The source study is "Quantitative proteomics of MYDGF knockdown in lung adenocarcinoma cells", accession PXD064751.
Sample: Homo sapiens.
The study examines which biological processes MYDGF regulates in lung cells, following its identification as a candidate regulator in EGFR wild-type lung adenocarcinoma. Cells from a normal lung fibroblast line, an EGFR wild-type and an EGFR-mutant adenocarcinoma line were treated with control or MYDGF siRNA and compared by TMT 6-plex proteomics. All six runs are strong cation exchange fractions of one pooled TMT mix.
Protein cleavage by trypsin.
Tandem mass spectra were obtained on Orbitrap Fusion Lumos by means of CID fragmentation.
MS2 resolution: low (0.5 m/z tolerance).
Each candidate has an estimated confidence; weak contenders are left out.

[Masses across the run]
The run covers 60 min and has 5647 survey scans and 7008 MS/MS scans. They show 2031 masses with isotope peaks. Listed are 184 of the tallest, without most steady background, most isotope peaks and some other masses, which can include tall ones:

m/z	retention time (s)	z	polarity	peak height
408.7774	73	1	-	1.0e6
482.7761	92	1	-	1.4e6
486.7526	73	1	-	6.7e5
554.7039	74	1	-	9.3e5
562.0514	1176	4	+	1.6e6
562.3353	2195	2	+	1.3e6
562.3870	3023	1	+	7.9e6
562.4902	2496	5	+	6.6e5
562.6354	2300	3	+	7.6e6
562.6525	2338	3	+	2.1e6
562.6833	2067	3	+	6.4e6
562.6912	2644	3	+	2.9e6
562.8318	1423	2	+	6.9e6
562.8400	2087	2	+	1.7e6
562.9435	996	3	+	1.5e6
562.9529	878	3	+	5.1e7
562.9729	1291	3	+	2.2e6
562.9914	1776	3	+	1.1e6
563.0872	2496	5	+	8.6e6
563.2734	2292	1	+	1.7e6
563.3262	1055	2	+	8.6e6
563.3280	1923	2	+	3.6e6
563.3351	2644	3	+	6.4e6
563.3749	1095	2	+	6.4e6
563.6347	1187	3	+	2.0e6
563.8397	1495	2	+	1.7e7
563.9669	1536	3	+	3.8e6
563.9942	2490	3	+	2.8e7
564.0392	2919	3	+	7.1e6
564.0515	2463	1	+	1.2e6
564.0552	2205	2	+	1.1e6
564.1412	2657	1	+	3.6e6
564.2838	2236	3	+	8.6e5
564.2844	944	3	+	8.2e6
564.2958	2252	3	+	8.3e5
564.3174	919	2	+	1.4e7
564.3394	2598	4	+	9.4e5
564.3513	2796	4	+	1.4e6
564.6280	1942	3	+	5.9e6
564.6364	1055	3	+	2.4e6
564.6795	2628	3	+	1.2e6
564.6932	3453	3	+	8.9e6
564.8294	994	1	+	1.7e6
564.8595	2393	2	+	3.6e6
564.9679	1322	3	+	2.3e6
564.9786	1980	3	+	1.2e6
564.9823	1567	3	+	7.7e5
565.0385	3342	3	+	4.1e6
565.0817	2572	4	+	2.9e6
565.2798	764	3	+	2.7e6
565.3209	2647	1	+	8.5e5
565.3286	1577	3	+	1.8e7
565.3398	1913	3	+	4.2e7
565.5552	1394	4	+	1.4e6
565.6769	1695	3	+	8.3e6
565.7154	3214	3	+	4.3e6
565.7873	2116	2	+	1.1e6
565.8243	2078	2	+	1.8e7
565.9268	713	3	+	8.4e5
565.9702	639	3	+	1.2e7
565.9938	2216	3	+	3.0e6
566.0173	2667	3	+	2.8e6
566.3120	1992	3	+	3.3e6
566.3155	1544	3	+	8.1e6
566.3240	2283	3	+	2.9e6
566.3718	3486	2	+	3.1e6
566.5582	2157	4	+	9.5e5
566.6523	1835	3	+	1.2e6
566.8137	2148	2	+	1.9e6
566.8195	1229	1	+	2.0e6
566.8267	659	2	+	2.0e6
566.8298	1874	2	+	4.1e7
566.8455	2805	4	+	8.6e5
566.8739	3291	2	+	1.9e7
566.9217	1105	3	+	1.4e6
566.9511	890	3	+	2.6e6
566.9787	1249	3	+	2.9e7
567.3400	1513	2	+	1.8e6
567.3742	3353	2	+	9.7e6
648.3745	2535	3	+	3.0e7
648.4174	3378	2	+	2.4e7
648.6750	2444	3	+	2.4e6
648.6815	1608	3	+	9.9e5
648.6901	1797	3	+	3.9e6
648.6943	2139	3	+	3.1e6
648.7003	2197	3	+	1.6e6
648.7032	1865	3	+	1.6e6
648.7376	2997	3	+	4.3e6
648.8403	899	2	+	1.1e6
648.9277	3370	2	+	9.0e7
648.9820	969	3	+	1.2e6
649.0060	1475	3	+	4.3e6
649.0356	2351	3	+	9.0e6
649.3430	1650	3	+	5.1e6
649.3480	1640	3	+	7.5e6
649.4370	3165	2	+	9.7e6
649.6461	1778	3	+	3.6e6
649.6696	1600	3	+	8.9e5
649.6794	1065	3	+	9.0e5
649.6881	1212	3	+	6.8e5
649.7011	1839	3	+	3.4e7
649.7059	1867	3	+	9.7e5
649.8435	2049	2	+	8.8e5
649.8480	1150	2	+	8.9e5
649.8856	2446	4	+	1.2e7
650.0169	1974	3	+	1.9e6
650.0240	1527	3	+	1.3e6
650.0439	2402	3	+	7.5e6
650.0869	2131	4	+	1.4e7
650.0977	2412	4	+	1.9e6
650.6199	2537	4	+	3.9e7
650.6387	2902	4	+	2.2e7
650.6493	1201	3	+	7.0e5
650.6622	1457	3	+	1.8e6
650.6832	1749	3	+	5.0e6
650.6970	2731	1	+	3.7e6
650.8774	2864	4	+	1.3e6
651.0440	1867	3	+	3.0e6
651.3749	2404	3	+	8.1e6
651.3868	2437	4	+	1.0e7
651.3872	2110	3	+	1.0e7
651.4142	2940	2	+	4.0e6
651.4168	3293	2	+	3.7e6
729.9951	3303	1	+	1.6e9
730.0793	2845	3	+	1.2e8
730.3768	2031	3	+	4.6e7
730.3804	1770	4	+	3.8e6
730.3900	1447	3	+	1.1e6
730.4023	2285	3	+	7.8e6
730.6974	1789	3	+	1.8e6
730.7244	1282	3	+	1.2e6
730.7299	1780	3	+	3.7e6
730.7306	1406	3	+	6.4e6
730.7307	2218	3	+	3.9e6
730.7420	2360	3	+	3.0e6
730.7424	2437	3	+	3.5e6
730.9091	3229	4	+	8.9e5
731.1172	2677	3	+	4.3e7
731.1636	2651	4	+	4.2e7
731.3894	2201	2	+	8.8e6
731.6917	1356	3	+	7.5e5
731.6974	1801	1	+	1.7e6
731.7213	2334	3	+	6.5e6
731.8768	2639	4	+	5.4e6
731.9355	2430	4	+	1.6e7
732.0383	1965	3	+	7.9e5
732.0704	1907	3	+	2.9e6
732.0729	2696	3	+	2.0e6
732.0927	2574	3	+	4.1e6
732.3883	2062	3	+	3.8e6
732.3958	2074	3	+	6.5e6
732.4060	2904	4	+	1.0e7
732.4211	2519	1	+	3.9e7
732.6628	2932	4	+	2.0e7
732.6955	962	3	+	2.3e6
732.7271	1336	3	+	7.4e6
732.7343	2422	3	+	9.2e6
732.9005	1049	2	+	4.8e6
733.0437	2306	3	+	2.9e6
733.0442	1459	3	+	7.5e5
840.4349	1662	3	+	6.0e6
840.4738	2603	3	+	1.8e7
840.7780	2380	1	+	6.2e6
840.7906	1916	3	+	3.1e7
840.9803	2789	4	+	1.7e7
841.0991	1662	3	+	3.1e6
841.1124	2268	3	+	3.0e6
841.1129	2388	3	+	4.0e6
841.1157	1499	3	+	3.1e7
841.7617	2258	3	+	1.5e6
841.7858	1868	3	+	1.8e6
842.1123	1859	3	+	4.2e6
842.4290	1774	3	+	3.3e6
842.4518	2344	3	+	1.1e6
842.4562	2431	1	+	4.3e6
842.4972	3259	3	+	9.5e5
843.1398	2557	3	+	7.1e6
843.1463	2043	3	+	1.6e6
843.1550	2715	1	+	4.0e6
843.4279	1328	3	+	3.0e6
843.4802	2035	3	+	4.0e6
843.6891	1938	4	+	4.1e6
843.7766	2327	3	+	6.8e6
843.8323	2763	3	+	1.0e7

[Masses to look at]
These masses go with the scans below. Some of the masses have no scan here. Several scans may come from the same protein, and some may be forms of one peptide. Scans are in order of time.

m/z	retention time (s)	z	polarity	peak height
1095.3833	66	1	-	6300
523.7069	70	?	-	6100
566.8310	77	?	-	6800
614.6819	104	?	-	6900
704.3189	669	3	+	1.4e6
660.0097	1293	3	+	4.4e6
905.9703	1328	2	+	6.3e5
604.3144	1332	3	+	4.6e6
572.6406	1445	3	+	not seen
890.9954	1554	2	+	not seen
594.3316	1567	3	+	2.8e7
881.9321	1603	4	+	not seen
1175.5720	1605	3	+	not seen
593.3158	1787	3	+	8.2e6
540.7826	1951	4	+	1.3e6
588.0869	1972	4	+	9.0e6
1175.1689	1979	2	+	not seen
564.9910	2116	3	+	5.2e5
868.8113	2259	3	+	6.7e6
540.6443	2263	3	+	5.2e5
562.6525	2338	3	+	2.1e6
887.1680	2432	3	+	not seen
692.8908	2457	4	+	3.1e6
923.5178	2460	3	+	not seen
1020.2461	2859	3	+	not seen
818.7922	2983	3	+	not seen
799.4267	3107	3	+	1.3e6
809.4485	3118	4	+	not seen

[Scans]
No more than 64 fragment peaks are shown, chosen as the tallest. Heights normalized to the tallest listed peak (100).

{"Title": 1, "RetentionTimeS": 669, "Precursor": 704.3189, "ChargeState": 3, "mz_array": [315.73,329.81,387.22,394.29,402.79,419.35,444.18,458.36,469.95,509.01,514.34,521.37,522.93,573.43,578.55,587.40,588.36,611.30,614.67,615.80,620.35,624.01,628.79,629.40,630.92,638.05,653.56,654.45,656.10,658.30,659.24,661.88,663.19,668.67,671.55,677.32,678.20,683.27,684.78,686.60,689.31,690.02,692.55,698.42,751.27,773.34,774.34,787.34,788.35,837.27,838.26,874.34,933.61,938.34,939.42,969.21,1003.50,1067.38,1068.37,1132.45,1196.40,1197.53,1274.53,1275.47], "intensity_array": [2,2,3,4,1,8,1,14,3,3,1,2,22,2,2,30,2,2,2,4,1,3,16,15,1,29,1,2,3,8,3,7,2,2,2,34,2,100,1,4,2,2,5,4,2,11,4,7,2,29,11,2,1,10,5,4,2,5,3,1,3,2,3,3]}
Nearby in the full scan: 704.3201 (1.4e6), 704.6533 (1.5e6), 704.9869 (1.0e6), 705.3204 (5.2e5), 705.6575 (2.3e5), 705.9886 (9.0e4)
Peaks accounted for: b4++ at 394.29; y7++ at 419.35; b5++ at 458.36; y8++ at 469.95; b6++ at 522.93; b7++ at 587.40; b8-H2O++ at 628.79; b8++ at 638.05; b3+ at 658.30; b3+ iso1 at 659.24; b9-H2O++ at 677.32; b4+ at 787.34; b4+ iso1 at 788.35; y7+ at 837.27; y7+ iso1 at 838.26; y8+ at 938.34; y8+ iso1 at 939.42; y9+ at 1067.38; y9+ iso1 at 1068.37; y10+ at 1196.40; y10+ iso1 at 1197.53; b8+ at 1274.53; b8+ iso1 at 1275.47
Top candidate: (+229.16)-QYHEQEETPEM(+15.99)M(+15.99)AAR
Match probability: 0.99
Source protein: Epidermal growth factor receptor kinase substrate 8 (EPS8, Q12929)

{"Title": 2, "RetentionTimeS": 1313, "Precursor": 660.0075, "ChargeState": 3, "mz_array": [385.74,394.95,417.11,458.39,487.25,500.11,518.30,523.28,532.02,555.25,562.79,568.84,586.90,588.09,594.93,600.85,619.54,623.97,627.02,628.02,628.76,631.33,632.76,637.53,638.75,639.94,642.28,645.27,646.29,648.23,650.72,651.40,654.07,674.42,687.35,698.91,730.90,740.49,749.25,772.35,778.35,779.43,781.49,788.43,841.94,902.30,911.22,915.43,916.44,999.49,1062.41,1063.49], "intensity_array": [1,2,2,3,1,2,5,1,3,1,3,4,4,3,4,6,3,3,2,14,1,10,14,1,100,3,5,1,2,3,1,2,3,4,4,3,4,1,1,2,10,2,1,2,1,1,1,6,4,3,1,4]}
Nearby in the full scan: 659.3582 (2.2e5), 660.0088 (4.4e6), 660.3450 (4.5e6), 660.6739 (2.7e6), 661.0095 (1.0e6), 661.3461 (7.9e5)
Peaks accounted for: y5+ at 518.30; b9++ at 600.85; y6+ at 631.33; y11++ at 646.29; b10++ at 674.42; b5+ at 687.35; b11++ at 730.90; y7+ at 778.35; y7+ iso1 at 779.43; b6+ at 788.43; y8+ at 915.43; b8+ at 1063.49
Top candidate: (+229.16)-DAATVTQM(+15.99)HFLTGQGR
Match probability: 0.99
Source protein: Lethal(2) giant larvae protein homolog 1 (LLGL1, Q15334)

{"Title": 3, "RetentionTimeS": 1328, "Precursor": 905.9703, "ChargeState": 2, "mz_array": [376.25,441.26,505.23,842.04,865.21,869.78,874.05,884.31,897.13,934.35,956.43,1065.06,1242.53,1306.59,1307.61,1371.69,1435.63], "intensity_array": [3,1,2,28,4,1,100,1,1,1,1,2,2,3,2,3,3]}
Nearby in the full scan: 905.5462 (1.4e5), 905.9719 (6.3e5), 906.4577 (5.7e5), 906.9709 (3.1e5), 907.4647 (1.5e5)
Peaks accounted for: y1+ at 376.25; b2+ at 505.23; y6+ at 956.43; y10+ at 1306.59; y10+ iso1 at 1307.61; b11+ at 1435.63
Top candidate: (+229.16)-M(+15.99)QPGPVFGNM(+15.99)DK(+229.16)
Match probability: 0.90
Source protein: VIP36-like protein (LMAN2L, Q9H0V9)

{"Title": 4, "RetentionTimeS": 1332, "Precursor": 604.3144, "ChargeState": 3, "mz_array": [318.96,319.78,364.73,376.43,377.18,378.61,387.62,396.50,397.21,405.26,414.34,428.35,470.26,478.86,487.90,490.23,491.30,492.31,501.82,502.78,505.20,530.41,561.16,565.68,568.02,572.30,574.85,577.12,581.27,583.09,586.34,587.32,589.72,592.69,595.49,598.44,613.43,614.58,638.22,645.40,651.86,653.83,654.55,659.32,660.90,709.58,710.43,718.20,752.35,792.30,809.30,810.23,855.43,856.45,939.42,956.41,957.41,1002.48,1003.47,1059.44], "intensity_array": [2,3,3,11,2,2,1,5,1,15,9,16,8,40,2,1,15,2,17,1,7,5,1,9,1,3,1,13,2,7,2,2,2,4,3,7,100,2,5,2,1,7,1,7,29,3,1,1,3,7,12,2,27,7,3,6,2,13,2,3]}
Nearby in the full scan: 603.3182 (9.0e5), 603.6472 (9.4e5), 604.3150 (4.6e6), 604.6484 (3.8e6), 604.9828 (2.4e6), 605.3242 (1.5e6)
Peaks accounted for: y3++ at 319.78; y1+ or y4++ at 376.43; y5++ at 405.26; b6++ at 428.35; y6++ at 478.86; y2+ at 491.30; y2+ iso1 at 492.31; b7++ at 501.82; b2+ at 505.20; b8++ at 530.41; y8++ at 577.12; y3+ at 638.22; y10++ at 653.83; b4+ at 659.32; b10++ at 660.90; y4+ at 752.35; y5-NH3+ at 792.30; y5+ at 809.30; y5+ iso1 at 810.23; b6+ at 855.43; b6+ iso1 at 856.45; y6-NH3+ at 939.42; y6+ at 956.41; y6+ iso1 at 957.41; b7+ at 1002.48; b7+ iso1 at 1003.47; b8+ at 1059.44
Top candidate: (+229.16)-M(+15.99)QPGPVFGNM(+15.99)DK(+229.16)
Match probability: 0.99
Source protein: VIP36-like protein (LMAN2L, Q9H0V9)

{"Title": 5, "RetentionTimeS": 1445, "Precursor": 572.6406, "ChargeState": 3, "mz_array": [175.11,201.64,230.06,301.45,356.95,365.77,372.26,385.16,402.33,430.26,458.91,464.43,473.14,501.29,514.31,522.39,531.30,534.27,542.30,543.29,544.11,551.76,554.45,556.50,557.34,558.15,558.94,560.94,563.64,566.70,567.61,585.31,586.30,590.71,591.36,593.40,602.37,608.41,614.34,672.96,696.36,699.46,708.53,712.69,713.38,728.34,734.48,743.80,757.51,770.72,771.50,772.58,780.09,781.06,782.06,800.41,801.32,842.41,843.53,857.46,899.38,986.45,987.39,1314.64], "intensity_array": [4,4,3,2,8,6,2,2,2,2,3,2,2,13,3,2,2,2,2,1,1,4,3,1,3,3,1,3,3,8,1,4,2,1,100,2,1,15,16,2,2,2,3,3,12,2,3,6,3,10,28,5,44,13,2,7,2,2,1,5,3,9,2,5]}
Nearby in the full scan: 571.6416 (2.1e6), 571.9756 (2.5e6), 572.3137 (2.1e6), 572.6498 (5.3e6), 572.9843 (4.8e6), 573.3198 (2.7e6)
Peaks accounted for: y1+ at 175.11; y3++ at 201.64; y6-H2O++ at 356.95; y6++ at 365.77; b2+ at 372.26; y3-NH3+ at 385.16; y3+ at 402.33; y8++ at 458.91; b3+ at 501.29; y4-NH3+ at 514.31; y4+ at 531.30; y9++ at 551.76; p-H2O+++ at 566.70; y5-NH3+ at 585.31; y5+ at 602.37; y10++ at 608.41; b4+ at 614.34; y12++ at 708.53; y6-NH3+ at 713.38; b12++ at 771.50; b5+ at 800.41; b5+ iso1 at 801.32; b6+ at 857.46; y8-NH3+ at 899.38; b7+ at 986.45; b7+ iso1 at 987.39; b10+ at 1314.64
Top candidate: (+229.16)-AAELWGEQAEARR
Match probability: 0.99
Source protein: Golgin subfamily A member 2 (GOLGA2, Q08379)

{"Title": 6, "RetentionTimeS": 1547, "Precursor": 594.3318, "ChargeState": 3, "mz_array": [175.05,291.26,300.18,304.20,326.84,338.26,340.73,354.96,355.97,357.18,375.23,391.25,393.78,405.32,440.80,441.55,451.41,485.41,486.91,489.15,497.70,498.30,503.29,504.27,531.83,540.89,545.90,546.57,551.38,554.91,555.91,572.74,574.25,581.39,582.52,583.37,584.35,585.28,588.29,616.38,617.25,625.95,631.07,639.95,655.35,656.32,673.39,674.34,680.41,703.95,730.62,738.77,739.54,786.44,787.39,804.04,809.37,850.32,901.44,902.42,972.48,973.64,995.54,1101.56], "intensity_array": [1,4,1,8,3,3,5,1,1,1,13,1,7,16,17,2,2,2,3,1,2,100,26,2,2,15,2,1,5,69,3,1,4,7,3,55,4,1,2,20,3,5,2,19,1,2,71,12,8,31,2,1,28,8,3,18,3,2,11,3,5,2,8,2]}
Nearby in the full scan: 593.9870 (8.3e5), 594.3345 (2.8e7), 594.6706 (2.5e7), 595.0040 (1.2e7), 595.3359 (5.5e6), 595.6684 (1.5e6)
Peaks accounted for: b3++ at 291.26; y2+ at 304.20; b4++ at 340.73; y3+ at 375.23; y7++ at 393.78; b5++ at 405.32; b6++ at 440.80; y9++ at 486.91; b7++ at 498.30; y4+ at 503.29; y4+ iso1 at 504.27; y10++ at 551.38; b8++ at 554.91; b3+ at 581.39; b3+ iso1 at 582.52; b9++ at 583.37; y5+ at 616.38; y5+ iso1 at 617.25; b10++ at 639.95; y6+ at 673.39; y6+ iso1 at 674.34; b4+ at 680.41; b11++ at 703.95; b12-H2O++ at 730.62; b12++ at 739.54; y7+ at 786.44; y7+ iso1 at 787.39; b13++ at 804.04; b5+ at 809.37; y8+ at 901.44; y8+ iso1 at 902.42; y9+ at 972.48; y9+ iso1 at 973.64; b7+ at 995.54; y10+ at 1101.56
Top candidate: (+229.16)-HTLVEADIGIQAER
Match probability: 0.99
Source protein: Spectrin beta chain, non-erythrocytic 1 (SPTBN1, Q01082)

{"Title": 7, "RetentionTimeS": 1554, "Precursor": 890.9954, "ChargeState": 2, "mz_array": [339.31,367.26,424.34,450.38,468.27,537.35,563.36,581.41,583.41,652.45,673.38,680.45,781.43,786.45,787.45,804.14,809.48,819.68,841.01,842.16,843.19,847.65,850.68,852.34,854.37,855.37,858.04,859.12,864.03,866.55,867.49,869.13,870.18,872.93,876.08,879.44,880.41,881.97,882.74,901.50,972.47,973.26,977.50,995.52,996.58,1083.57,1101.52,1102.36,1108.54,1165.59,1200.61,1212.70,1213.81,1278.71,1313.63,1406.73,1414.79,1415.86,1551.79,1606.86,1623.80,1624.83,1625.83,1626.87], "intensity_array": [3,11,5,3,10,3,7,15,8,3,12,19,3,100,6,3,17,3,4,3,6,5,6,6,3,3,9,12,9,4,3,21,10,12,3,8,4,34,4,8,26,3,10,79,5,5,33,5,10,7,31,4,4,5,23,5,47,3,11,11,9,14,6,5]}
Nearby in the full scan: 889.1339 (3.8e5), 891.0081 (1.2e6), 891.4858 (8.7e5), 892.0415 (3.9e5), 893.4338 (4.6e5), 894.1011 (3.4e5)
The same neutral mass as scan 6, at another charge and at about the same time. The peaks in common include scan 6's b4+, b5+, b7+, y6+, y7+, y8+, y9+ and y10+.
Peaks accounted for: a1+ at 339.31; b1+ at 367.26; b2-H2O+ at 450.38; b2+ at 468.27; b3-H2O+ at 563.36; b3+ at 581.41; a4+ at 652.45; y6+ at 673.38; b4+ at 680.45; a5+ at 781.43; y7+ at 786.45; y7+ iso1 at 787.45; b5+ at 809.48; p-H2O++ at 881.97; y8+ at 901.50; y9+ at 972.47; b7-H2O+ at 977.50; b7+ at 995.52; b7+ iso1 at 996.58; y10-H2O+ at 1083.57; y10+ at 1101.52; y10+ iso1 at 1102.36; b8+ at 1108.54; b9+ at 1165.59; y11+ at 1200.61; b10+ at 1278.71; y12+ at 1313.63; b11+ at 1406.73; y13+ at 1414.79; y13+ iso1 at 1415.86; b13+ at 1606.86
Top candidate: (+229.16)-HTLVEADIGIQAER
Match probability: 0.99
Source protein: Spectrin beta chain, non-erythrocytic 1 (SPTBN1, Q01082)

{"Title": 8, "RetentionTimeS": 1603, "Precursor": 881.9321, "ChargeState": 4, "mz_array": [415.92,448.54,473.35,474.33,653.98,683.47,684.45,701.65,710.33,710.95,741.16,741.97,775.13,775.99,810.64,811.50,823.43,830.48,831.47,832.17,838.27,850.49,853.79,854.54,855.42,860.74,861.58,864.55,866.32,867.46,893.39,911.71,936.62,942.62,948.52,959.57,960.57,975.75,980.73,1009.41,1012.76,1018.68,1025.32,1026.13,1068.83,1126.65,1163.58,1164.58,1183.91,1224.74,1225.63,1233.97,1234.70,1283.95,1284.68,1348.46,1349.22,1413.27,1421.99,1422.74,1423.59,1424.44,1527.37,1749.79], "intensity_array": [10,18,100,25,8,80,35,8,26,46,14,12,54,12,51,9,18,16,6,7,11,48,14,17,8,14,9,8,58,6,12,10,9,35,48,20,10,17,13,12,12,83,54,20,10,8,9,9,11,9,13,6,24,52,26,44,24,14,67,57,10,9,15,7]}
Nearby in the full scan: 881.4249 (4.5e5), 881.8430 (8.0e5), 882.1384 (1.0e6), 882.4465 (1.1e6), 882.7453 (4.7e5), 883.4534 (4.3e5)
Peaks accounted for: y5++ at 415.92; y2+ at 473.35; y2+ iso1 at 474.33; b9++ at 653.98; y4+ at 683.47; y4+ iso1 at 684.45; b10++ at 710.33; b11++ at 775.13; b12++ at 810.64; y5+ at 830.48; y5+ iso1 at 831.47; b13++ at 853.79; b14++ at 911.71; y6+ at 959.57; y6+ iso1 at 960.57; b15++ at 975.75; b16++ at 1025.32; b17++ at 1068.83; b19++ at 1183.91; b20++ at 1233.97; b21++ at 1283.95; b22++ at 1348.46; b23++ at 1421.99
Top candidate: (+229.16)-TREEEEDSTIEASDQVSDDTVEM(+15.99)PLPK(+229.16)
Match probability: 0.99
Source protein: Nucleoprotein TPR (TPR, P12270)

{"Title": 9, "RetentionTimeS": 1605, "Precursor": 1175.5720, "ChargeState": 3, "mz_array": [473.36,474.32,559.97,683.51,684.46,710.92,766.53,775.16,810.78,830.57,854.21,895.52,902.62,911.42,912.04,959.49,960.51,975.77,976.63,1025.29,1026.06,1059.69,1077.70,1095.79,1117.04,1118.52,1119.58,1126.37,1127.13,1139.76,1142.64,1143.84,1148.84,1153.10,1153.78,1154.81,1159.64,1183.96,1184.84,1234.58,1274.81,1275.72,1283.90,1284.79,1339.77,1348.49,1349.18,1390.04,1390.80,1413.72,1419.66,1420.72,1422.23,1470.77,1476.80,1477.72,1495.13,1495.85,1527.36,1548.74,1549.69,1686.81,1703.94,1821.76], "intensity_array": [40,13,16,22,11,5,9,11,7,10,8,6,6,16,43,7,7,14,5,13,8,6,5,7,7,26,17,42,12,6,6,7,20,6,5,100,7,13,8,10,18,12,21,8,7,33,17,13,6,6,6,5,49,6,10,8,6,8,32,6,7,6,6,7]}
The same neutral mass as scan 8, at another charge and at about the same time. The peaks in common include that scan's b16++, b19++, b21++, b22++, y2+, y4+, y5+ and y6+.
Peaks accounted for: y2+ at 473.36; y2+ iso1 at 474.32; b7++ at 559.97; y4+ at 683.51; y4+ iso1 at 684.46; b11++ at 775.16; y5+ at 830.57; b13++ at 854.21; b14-H2O++ at 902.62; b14++ at 911.42; y6+ at 959.49; b15++ at 975.77; b16++ at 1025.29; b18-H2O++ at 1117.04; b7+ at 1118.52; b7+ iso1 at 1119.58; b18++ at 1126.37; y8-NH3+ at 1142.64; y8+ at 1159.64; b19++ at 1183.96; y9+ or b21-H2O++ at 1274.81; b21++ at 1283.90; b22++ at 1348.49; b10+ at 1419.66; b10+ iso1 at 1420.72; y11+ at 1476.80; y11+ iso1 at 1477.72; b11+ at 1548.74; b11+ iso1 at 1549.69; y13+ at 1703.94; b14+ at 1821.76
Top candidate: (+229.16)-TREEEEDSTIEASDQVSDDTVEM(+15.99)PLPK(+229.16)
Match probability: 0.99
Source protein: Nucleoprotein TPR (TPR, P12270)

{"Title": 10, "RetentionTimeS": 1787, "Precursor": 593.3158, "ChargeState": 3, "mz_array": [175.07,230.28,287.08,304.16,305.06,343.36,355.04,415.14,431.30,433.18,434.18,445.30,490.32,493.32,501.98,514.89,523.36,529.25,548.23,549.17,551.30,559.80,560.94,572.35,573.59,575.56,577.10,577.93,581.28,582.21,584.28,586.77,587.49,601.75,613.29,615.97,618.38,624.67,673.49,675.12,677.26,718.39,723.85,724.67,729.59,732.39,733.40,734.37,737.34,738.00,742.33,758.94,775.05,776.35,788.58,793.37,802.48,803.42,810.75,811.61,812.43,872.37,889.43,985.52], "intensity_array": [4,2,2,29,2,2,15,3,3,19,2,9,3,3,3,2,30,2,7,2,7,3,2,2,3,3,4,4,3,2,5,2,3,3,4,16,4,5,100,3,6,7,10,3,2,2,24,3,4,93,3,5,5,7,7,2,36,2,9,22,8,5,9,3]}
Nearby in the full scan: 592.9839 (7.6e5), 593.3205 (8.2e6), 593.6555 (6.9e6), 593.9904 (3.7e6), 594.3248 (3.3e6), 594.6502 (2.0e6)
Peaks accounted for: y1+ at 175.07; y2+ at 304.16; y3-H2O+ at 415.14; y3+ at 433.18; y3+ iso1 at 434.18; y7++ or b5++ at 445.30; b2+ at 490.32; b6++ at 501.98; y8++ at 523.36; y4+ at 548.23; y4+ iso1 at 549.17; b7++ at 551.30; b8++ at 615.97; b3+ at 618.38; b9++ at 673.49; y5+ at 677.26; y11++ at 718.39; b4+ at 733.40; b4+ iso1 at 734.37; b10++ at 738.00; y6+ at 776.35; b11++ at 802.48; y7+ or b5+ at 889.43
Top candidate: (+229.16)-LFQDRLVEDEER
Match probability: 0.99
Source protein: Cytoplasmic dynein 1 heavy chain 1 (DYNC1H1, Q14204)

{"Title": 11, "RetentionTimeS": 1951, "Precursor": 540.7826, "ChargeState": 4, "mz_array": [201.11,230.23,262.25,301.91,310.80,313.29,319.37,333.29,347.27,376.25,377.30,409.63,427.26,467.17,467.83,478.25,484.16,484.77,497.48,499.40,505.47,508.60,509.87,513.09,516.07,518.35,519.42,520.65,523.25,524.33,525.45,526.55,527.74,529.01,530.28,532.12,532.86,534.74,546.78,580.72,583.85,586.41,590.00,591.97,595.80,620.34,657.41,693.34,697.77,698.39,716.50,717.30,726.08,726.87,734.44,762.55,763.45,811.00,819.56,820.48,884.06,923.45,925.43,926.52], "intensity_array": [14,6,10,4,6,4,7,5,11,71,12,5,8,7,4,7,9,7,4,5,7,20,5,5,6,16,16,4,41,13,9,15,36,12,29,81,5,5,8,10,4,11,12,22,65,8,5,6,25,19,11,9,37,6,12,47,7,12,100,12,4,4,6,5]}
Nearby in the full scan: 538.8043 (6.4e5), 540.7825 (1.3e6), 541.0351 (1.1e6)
Peaks accounted for: y2++ at 262.25; y3++ at 310.80; y1+ at 376.25; b7-H2O++ at 518.35; y2+ at 523.25; y2+ iso1 at 524.33; b7++ at 527.74; y11+++ at 529.01; y3+ at 620.34; b12++ at 819.56
Top candidate: (+229.16)-FQASM(+15.99)RSPNM(+15.99)EPFK(+229.16)
Match probability: 0.50
Source protein: Death-associated protein kinase 2 (DAPK2, Q9UIK4), if the peptide is right

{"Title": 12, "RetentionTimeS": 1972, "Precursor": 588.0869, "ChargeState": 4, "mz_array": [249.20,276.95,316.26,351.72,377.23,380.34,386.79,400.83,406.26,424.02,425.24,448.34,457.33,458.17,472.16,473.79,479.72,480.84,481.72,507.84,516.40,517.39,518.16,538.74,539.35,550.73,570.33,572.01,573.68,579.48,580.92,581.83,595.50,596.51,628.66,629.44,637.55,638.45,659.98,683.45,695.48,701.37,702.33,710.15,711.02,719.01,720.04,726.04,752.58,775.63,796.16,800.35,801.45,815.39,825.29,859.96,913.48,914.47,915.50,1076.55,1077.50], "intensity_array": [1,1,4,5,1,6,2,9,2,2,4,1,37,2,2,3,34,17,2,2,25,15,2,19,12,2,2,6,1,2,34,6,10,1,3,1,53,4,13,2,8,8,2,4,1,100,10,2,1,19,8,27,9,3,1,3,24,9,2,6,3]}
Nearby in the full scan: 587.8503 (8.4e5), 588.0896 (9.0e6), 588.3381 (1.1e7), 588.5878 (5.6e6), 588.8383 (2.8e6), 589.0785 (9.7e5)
Peaks accounted for: y3++ at 316.26; y4++ at 351.72; y5++ at 380.34; b6++ at 400.83; y10+++ at 425.24; b7++ at 457.33; y11+++ at 479.72; y8++ at 516.40; b8++ at 538.74; y9-H2O++ at 572.01; y9++ at 580.92; b9++ at 595.50; y10++ at 637.55; b10++ at 659.98; b11++ at 695.48; b5+ at 701.37; b5+ iso1 at 702.33; y11++ at 719.01; y12++ at 775.63; b13++ at 796.16; b6+ at 800.35; b6+ iso1 at 801.45; b14-H2O++ at 815.39; b15++ at 859.96; b7+ at 913.48; b7+ iso1 at 914.47; b8+ at 1076.55; b8+ iso1 at 1077.50
Top candidate: (+229.16)-VEAGDVIYIEANSGAVK(+229.16)R
Match probability: 0.99
Source protein: RuvB-like 1 (RUVBL1, Q9Y265)

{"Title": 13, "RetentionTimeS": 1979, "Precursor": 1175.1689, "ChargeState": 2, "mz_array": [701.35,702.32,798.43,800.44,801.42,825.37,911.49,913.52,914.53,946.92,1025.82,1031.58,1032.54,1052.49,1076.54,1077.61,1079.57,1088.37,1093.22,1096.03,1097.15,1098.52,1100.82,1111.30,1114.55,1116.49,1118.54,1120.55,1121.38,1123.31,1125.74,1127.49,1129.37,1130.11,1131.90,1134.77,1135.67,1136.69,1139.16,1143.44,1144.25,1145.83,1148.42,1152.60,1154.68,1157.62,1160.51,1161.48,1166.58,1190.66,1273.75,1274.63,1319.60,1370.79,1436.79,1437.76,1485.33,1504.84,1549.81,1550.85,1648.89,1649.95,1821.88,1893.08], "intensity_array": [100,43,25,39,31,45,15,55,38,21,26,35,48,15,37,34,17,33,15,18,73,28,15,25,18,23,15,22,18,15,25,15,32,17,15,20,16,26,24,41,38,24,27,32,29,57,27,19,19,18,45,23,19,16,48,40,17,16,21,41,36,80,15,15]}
The same neutral mass as scan 12, in a different charge state and at about the same time. Shared peaks include that scan's b5+, b6+, b7+ and b8+.
Peaks accounted for: b5+ at 701.35; b5+ iso1 at 702.32; b6+ at 800.44; y15++ at 911.49; b7+ at 913.52; b7+ iso1 at 914.53; y8+ at 1031.58; b8+ at 1076.54; b17++ at 1088.37; y9+ at 1160.51; y9+ iso1 at 1161.48; y10+ at 1273.75; y10+ iso1 at 1274.63; y11+ at 1436.79; y11+ iso1 at 1437.76; y12+ at 1549.81; y13+ at 1648.89
Top candidate: (+229.16)-VEAGDVIYIEANSGAVK(+229.16)R
Match probability: 0.99
Source protein: RuvB-like 1 (RUVBL1, Q9Y265)

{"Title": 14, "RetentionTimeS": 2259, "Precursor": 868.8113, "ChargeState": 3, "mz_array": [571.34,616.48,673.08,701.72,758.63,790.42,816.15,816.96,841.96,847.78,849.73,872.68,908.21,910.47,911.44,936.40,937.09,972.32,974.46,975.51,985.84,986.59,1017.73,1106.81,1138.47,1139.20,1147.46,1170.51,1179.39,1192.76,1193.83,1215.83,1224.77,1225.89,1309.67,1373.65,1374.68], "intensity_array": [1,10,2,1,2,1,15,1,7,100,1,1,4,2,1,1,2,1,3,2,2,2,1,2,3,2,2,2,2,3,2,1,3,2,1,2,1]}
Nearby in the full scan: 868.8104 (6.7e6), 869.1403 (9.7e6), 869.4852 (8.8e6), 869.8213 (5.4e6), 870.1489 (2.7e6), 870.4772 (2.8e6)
Peaks accounted for: b9++ at 616.48; b10++ at 673.08; b13++ at 816.15; b15++ at 908.21; y9+ at 974.46; y9+ iso1 at 975.51
Top candidate: TK(+229.16)VIESTQDLGNDLAGVM(+15.99)ALQR
Match probability: 0.60
Source protein: Spectrin beta chain, non-erythrocytic 1 (SPTBN1, Q01082), if the peptide is right

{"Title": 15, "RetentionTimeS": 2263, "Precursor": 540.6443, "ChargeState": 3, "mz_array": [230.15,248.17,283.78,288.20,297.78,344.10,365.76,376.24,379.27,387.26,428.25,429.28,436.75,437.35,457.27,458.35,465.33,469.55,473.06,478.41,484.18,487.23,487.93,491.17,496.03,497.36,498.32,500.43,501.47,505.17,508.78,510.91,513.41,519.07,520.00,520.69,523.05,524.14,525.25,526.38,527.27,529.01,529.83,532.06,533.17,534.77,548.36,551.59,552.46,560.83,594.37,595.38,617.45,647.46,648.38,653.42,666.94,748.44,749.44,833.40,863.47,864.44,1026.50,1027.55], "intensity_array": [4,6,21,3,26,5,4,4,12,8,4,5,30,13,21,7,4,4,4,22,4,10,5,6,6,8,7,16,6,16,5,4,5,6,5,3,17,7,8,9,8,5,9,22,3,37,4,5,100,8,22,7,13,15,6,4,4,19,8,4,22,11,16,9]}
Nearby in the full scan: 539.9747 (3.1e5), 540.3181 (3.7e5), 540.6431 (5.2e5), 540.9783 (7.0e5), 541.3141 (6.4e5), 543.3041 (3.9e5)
Peaks accounted for: y2+ at 288.20; b3++ at 297.78; b1+ at 344.10; b4++ at 379.27; y3+ at 387.26; a2+ at 429.28; b5++ at 436.75; b2+ at 457.27; b2+ iso1 at 458.35; b6-H2O++ at 478.41; b6++ at 487.23; y4+ at 500.43; y4+ iso1 at 501.47; p-H2O+++ at 534.77; b7++ at 560.83; b3+ at 594.37; b3+ iso1 at 595.38; b8++ at 617.45; y5+ at 647.46; y5+ iso1 at 648.38; b9++ at 666.94; y6+ at 748.44; y6+ iso1 at 749.44; y7+ at 863.47; y7+ iso1 at 864.44; y8+ at 1026.50; y8+ iso1 at 1027.55
Top candidate: (+229.16)-NLHYDTFLVIR
Match probability: 0.99
Source protein: VIP36-like protein (LMAN2L, Q9H0V9)

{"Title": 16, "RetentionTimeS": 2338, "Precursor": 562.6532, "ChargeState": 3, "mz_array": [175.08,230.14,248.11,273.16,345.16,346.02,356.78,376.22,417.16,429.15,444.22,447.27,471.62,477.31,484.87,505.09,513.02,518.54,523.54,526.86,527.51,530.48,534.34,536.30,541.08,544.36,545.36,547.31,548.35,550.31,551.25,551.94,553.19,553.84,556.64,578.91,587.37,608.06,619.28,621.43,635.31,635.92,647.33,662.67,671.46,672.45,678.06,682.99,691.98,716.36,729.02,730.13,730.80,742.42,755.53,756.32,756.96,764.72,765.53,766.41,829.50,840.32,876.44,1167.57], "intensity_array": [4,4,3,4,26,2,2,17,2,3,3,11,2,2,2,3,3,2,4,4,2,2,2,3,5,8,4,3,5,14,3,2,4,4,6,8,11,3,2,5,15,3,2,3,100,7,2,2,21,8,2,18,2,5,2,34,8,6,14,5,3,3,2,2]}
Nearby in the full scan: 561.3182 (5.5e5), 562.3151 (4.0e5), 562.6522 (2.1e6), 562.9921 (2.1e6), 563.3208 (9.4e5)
Peaks accounted for: y1+ at 175.08; b1+ at 345.16; y3+ at 417.16; b2+ at 444.22; y4+ at 530.48; b7++ at 550.31; b8++ at 578.91; y5+ at 587.37; b9++ at 635.31; y11++ at 671.46; b10++ at 691.98; y6+ at 716.36; b11++ at 756.32; y7+ at 829.50
Top candidate: (+229.16)-DVREQLEGLLER
Match probability: 0.99
Source protein: Pre-mRNA-splicing factor ATP-dependent RNA helicase DHX16 (DHX16, O60231)

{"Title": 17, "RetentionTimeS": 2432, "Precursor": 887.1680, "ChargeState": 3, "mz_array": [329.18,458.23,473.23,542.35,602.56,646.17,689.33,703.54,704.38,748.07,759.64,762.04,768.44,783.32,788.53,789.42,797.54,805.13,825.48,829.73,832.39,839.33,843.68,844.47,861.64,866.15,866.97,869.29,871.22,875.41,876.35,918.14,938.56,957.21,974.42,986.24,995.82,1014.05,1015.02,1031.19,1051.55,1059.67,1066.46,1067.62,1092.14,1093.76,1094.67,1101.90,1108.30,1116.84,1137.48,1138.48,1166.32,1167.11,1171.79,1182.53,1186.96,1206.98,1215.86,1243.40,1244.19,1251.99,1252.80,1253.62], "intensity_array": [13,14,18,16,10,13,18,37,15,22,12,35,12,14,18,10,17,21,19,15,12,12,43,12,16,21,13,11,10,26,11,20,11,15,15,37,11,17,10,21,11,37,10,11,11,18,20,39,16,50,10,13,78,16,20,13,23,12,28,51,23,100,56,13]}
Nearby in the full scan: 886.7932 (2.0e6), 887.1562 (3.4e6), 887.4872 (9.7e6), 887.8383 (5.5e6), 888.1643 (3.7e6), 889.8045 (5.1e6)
Peaks accounted for: b1+ at 329.18; y4+ at 473.23; b3+ at 542.35; y6+ at 689.33; y11++ at 748.07; b10++ at 762.04; y12++ at 805.13; b6+ at 825.48; b11++ at 843.68; y13++ at 861.64; y8+ at 875.41; y8+ iso1 at 876.35; y14++ at 918.14; b7+ at 938.56; y9+ at 974.42; b14++ at 986.24; y16++ at 1031.19; b8+ at 1051.55; y17++ at 1059.67; y18++ at 1116.84; y10+ at 1137.48; y19++ at 1166.32; b18++ at 1186.96; b19++ at 1243.40
Top candidate: (+229.16)-VVNGPEILNK(+229.16)YVGESEANIR
Match probability: 0.99
Source protein: Vesicle-fusing ATPase (NSF, P46459)

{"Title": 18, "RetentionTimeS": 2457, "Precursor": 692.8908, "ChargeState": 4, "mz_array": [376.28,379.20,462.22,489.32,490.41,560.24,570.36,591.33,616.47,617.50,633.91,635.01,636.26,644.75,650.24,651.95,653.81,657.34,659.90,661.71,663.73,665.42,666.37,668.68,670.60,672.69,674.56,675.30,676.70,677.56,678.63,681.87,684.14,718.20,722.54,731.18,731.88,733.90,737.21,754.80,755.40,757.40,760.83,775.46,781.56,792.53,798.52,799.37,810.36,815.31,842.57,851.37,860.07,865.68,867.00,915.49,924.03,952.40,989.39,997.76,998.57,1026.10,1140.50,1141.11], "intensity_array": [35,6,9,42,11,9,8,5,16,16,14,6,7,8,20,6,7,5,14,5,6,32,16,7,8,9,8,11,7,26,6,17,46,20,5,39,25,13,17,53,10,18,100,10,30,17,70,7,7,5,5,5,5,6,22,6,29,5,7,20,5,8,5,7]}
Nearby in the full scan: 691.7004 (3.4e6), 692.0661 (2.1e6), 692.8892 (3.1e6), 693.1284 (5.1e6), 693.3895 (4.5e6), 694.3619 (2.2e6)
Peaks accounted for: y1+ at 376.28; y2+ at 489.32; y2+ iso1 at 490.41; y3+ at 560.24; b10++ at 650.24; y11++ at 653.81; b11++ at 731.88; y6-H2O+ at 757.40; y6+ at 775.46; b12++ at 781.56; b14++ at 867.00; b15++ at 924.03; b16++ at 997.76; b17++ at 1026.10; b20++ at 1140.50
Top candidate: (+229.16)-ILAAETDRLSYVGNNFGTGALK(+229.16)
Match probability: 0.99
Source protein: DNA-directed RNA polymerase I subunit RPA49 (POLR1E, Q9GZS1)

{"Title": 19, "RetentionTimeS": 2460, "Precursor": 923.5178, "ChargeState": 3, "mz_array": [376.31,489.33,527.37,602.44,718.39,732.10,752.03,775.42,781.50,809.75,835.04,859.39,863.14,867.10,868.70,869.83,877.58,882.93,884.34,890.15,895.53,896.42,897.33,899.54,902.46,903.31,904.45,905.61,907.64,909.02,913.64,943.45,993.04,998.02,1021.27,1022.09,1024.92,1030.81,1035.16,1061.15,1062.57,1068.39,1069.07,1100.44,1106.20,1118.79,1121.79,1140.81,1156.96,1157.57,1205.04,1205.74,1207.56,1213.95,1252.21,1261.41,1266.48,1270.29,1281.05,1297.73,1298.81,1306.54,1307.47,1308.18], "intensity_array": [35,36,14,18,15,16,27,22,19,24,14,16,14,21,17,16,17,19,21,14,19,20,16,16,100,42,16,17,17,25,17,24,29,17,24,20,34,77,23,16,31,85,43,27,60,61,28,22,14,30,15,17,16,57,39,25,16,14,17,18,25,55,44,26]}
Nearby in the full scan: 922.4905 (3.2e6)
Same neutral mass as scan 18, in a different charge state and at about the same time. Shared peaks include scan 18's b11++, b12++, b14++, b16++, b20++, y1+, y2+ and y6+.
Peaks accounted for: y1+ at 376.31; y2+ at 489.33; b3+ at 527.37; y5+ at 718.39; b11++ at 732.10; y6+ at 775.42; b12++ at 781.50; y21+++ or b13++ at 809.75; b14++ at 867.10; y15++ at 913.64; b7+ at 943.45; b16++ at 998.02; y19++ at 1121.79; b20++ at 1140.81; y20++ at 1157.57; y10+ at 1207.56; y21++ at 1213.95; y11+ at 1306.54; y11+ iso1 at 1307.47
Top candidate: (+229.16)-ILAAETDRLSYVGNNFGTGALK(+229.16)
Match probability: 0.99
Source protein: DNA-directed RNA polymerase I subunit RPA49 (POLR1E, Q9GZS1)

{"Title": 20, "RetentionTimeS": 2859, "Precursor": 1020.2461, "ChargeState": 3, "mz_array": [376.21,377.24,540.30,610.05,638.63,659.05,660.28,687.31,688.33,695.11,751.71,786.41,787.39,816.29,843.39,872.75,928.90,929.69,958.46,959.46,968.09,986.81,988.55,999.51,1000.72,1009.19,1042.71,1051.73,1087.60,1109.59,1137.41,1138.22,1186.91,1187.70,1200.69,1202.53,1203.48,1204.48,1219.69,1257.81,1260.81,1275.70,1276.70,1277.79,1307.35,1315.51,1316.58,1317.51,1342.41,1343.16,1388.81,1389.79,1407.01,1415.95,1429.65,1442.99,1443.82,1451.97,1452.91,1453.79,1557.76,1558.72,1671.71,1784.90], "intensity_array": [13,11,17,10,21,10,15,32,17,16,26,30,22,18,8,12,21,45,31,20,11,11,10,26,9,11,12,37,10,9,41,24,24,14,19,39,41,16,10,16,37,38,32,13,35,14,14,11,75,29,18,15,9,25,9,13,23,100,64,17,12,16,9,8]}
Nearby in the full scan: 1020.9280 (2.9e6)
Peaks accounted for: y1+ at 376.21; b2+ at 540.30; y7++ at 610.05; y8++ at 638.63; y4+ at 660.28; b3+ at 687.31; b3+ iso1 at 688.33; y9++ or y15-H2O+++ at 695.11; y10++ at 751.71; b4+ at 786.41; y11++ at 816.29; b5+ at 843.39; y12++ at 872.75; y13++ at 928.90; b6+ at 958.46; b6+ iso1 at 959.46; y14++ at 986.81; b7+ at 1087.60; y17++ at 1137.41; y18++ at 1186.91; b8+ at 1202.53; y8+ at 1275.70; y8+ iso1 at 1276.70; b9+ at 1315.51; b20++ at 1342.41; y9+ at 1388.81; y9+ iso1 at 1389.79; b11+ at 1557.76
Top candidate: (+229.16)-FYFVGDEDLLEIIGNSK(+229.16)NVAK(+229.16)
Match probability: 0.99
Source protein: Cytoplasmic dynein 1 heavy chain 1 (DYNC1H1, Q14204)

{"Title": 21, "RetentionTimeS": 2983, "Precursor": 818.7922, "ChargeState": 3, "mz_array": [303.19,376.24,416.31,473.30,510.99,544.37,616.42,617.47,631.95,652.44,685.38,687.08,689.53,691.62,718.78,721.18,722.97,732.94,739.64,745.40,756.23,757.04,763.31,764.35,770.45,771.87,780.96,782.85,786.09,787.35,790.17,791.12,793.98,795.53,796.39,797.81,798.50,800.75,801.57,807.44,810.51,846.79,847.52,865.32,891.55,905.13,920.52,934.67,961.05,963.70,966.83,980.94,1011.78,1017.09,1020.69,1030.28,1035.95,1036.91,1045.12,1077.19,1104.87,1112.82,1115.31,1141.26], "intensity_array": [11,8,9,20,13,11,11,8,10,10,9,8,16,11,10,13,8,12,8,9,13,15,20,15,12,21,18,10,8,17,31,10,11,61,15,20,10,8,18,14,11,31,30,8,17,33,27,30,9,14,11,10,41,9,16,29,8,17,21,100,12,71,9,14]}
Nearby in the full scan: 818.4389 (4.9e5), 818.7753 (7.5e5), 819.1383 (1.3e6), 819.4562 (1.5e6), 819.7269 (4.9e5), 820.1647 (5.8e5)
Peaks accounted for: b10++ at 689.53; b4+ at 721.18; b11++ at 732.94; y7+ at 763.31; b12++ at 790.17; b13++ at 846.79; b6+ at 905.13; y10+ at 1077.19
Top candidate: (+229.16)-HLQLLADLEDSNIFSLIAGR
Match probability: 0.99
Source protein: Growth factor receptor-bound protein 10 (GRB10, Q13322)

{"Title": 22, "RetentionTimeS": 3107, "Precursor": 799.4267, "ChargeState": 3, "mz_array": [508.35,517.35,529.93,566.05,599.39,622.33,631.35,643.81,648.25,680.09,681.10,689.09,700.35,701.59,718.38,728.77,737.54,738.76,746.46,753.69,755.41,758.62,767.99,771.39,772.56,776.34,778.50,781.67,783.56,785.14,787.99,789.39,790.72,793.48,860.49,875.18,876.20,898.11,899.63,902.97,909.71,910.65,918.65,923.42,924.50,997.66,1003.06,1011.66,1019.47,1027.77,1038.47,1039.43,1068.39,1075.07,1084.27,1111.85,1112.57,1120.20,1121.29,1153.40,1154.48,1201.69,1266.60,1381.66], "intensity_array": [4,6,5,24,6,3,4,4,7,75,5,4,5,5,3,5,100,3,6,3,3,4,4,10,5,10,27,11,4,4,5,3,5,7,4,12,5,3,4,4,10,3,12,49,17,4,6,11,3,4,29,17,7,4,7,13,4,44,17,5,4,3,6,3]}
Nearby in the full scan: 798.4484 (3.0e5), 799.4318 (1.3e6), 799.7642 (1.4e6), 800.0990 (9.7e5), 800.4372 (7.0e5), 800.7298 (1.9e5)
Peaks accounted for: b7++ at 566.05; b3+ at 599.39; b8++ at 622.33; y5+ at 648.25; b9++ at 680.09; b10++ at 737.54; b4+ at 746.46; y6+ at 776.34; b12++ at 875.18; y14++ at 899.63; b13-H2O++ at 909.71; b13++ at 918.65; y7+ at 923.42; y7+ iso1 at 924.50; b6-H2O+ at 997.66; b14++ at 1011.66; y8+ at 1038.47; y8+ iso1 at 1039.43; b16++ at 1111.85; b7-H2O+ at 1112.57; y9+ at 1153.40; y9+ iso1 at 1154.48; y10+ at 1266.60; y11+ at 1381.66
Top candidate: (+229.16)-LQQFLRDLDDFQSWLSR
Match probability: 0.99
Source protein: Spectrin beta chain, non-erythrocytic 1 (SPTBN1, Q01082)

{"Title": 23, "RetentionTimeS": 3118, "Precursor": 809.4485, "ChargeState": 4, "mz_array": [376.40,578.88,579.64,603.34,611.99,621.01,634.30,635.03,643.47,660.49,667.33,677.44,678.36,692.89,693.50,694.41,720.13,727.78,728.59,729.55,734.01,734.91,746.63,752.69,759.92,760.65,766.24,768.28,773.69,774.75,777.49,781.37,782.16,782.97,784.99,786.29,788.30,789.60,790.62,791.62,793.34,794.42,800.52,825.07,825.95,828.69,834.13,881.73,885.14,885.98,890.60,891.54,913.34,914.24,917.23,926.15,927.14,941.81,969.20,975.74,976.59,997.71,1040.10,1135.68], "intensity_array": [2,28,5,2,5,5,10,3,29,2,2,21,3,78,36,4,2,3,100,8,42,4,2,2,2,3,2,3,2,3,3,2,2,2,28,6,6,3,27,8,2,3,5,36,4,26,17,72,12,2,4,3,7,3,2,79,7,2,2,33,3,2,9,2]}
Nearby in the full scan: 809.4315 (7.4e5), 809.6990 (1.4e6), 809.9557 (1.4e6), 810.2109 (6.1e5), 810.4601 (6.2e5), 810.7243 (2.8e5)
Peaks accounted for: y8++ at 578.88; b3-H2O+ at 634.30; y9++ or y3-NH3+ at 643.47; b9++ at 677.44; y10++ at 692.89; y11++ at 728.59; b10++ at 734.01; y12++ at 784.99; b11++ at 790.62; b12-H2O++ at 825.07; y13++ at 828.69; b12++ at 834.13; b13-H2O++ at 881.73; y14++ at 885.14; b13++ at 890.60; b5+ at 913.34; b5+ iso1 at 914.24; b14++ at 926.15; b15++ at 975.74; b16++ at 1040.10
Top candidate: (+229.16)-M(+15.99)FQNFPTELLLSLAVEPLTANFHK(+229.16)
Match probability: 0.99
Source protein: Gamma-glutamyl hydrolase (GGH, Q92820)

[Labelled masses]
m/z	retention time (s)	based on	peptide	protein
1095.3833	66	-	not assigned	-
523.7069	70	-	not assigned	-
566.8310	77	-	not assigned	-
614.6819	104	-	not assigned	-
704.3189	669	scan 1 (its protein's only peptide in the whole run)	(+229.16)-QYHEQEETPEM(+15.99)M(+15.99)AAR	EPS8 (rests on one peptide)
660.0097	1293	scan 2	(+229.16)-DAATVTQM(+15.99)HFLTGQGR	LLGL1
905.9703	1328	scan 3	(+229.16)-M(+15.99)QPGPVFGNM(+15.99)DK(+229.16)	LMAN2L
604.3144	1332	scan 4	(+229.16)-M(+15.99)QPGPVFGNM(+15.99)DK(+229.16)	LMAN2L
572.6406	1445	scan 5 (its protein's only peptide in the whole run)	(+229.16)-AAELWGEQAEARR	GOLGA2 (rests on one peptide)
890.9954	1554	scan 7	(+229.16)-HTLVEADIGIQAER	SPTBN1
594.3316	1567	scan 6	(+229.16)-HTLVEADIGIQAER	SPTBN1
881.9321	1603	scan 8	(+229.16)-TREEEEDSTIEASDQVSDDTVEM(+15.99)PLPK(+229.16)	TPR
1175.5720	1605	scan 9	(+229.16)-TREEEEDSTIEASDQVSDDTVEM(+15.99)PLPK(+229.16)	TPR
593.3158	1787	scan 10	(+229.16)-LFQDRLVEDEER	DYNC1H1
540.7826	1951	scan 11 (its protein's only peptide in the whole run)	(+229.16)-FQASM(+15.99)RSPNM(+15.99)EPFK(+229.16) (uncertain)	DAPK2, if the peptide is right (rests on one peptide)
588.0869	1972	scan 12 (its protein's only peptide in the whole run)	(+229.16)-VEAGDVIYIEANSGAVK(+229.16)R	RUVBL1 (rests on one peptide)
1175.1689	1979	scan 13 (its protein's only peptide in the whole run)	(+229.16)-VEAGDVIYIEANSGAVK(+229.16)R	RUVBL1 (rests on one peptide)
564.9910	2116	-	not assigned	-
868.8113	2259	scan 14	TK(+229.16)VIESTQDLGNDLAGVM(+15.99)ALQR (uncertain)	SPTBN1, if the peptide is right
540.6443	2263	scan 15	(+229.16)-NLHYDTFLVIR	LMAN2L
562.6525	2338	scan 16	(+229.16)-DVREQLEGLLER	DHX16
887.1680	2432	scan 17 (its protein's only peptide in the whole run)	(+229.16)-VVNGPEILNK(+229.16)YVGESEANIR	NSF (rests on one peptide)
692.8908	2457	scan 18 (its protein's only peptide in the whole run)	(+229.16)-ILAAETDRLSYVGNNFGTGALK(+229.16)	POLR1E (rests on one peptide)
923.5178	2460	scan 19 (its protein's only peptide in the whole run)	(+229.16)-ILAAETDRLSYVGNNFGTGALK(+229.16)	POLR1E (rests on one peptide)
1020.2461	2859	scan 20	(+229.16)-FYFVGDEDLLEIIGNSK(+229.16)NVAK(+229.16)	DYNC1H1
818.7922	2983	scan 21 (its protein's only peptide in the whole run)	(+229.16)-HLQLLADLEDSNIFSLIAGR	GRB10 (rests on one peptide)
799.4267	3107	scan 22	(+229.16)-LQQFLRDLDDFQSWLSR	SPTBN1
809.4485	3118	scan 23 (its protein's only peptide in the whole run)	(+229.16)-M(+15.99)FQNFPTELLLSLAVEPLTANFHK(+229.16)	GGH (rests on one peptide)

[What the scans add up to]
- Scans 3, 4 and 15: 2 peptides of VIP36-like protein (LMAN2L, Q9H0V9). These scans cover residues 139-150 and 206-216 of its 348 residues.
- Scans 6, 7 and 22: 2 peptides of Spectrin beta chain, non-erythrocytic 1 (SPTBN1, Q01082). These scans cover residues 570-583 and 1064-1080 of its 2364 residues. Scan 14 may belong here too.
- Scans 10 and 20: 2 peptides of Cytoplasmic dynein 1 heavy chain 1 (DYNC1H1, Q14204). These scans cover residues 1629-1649 and 2832-2843 of its 4646 residues.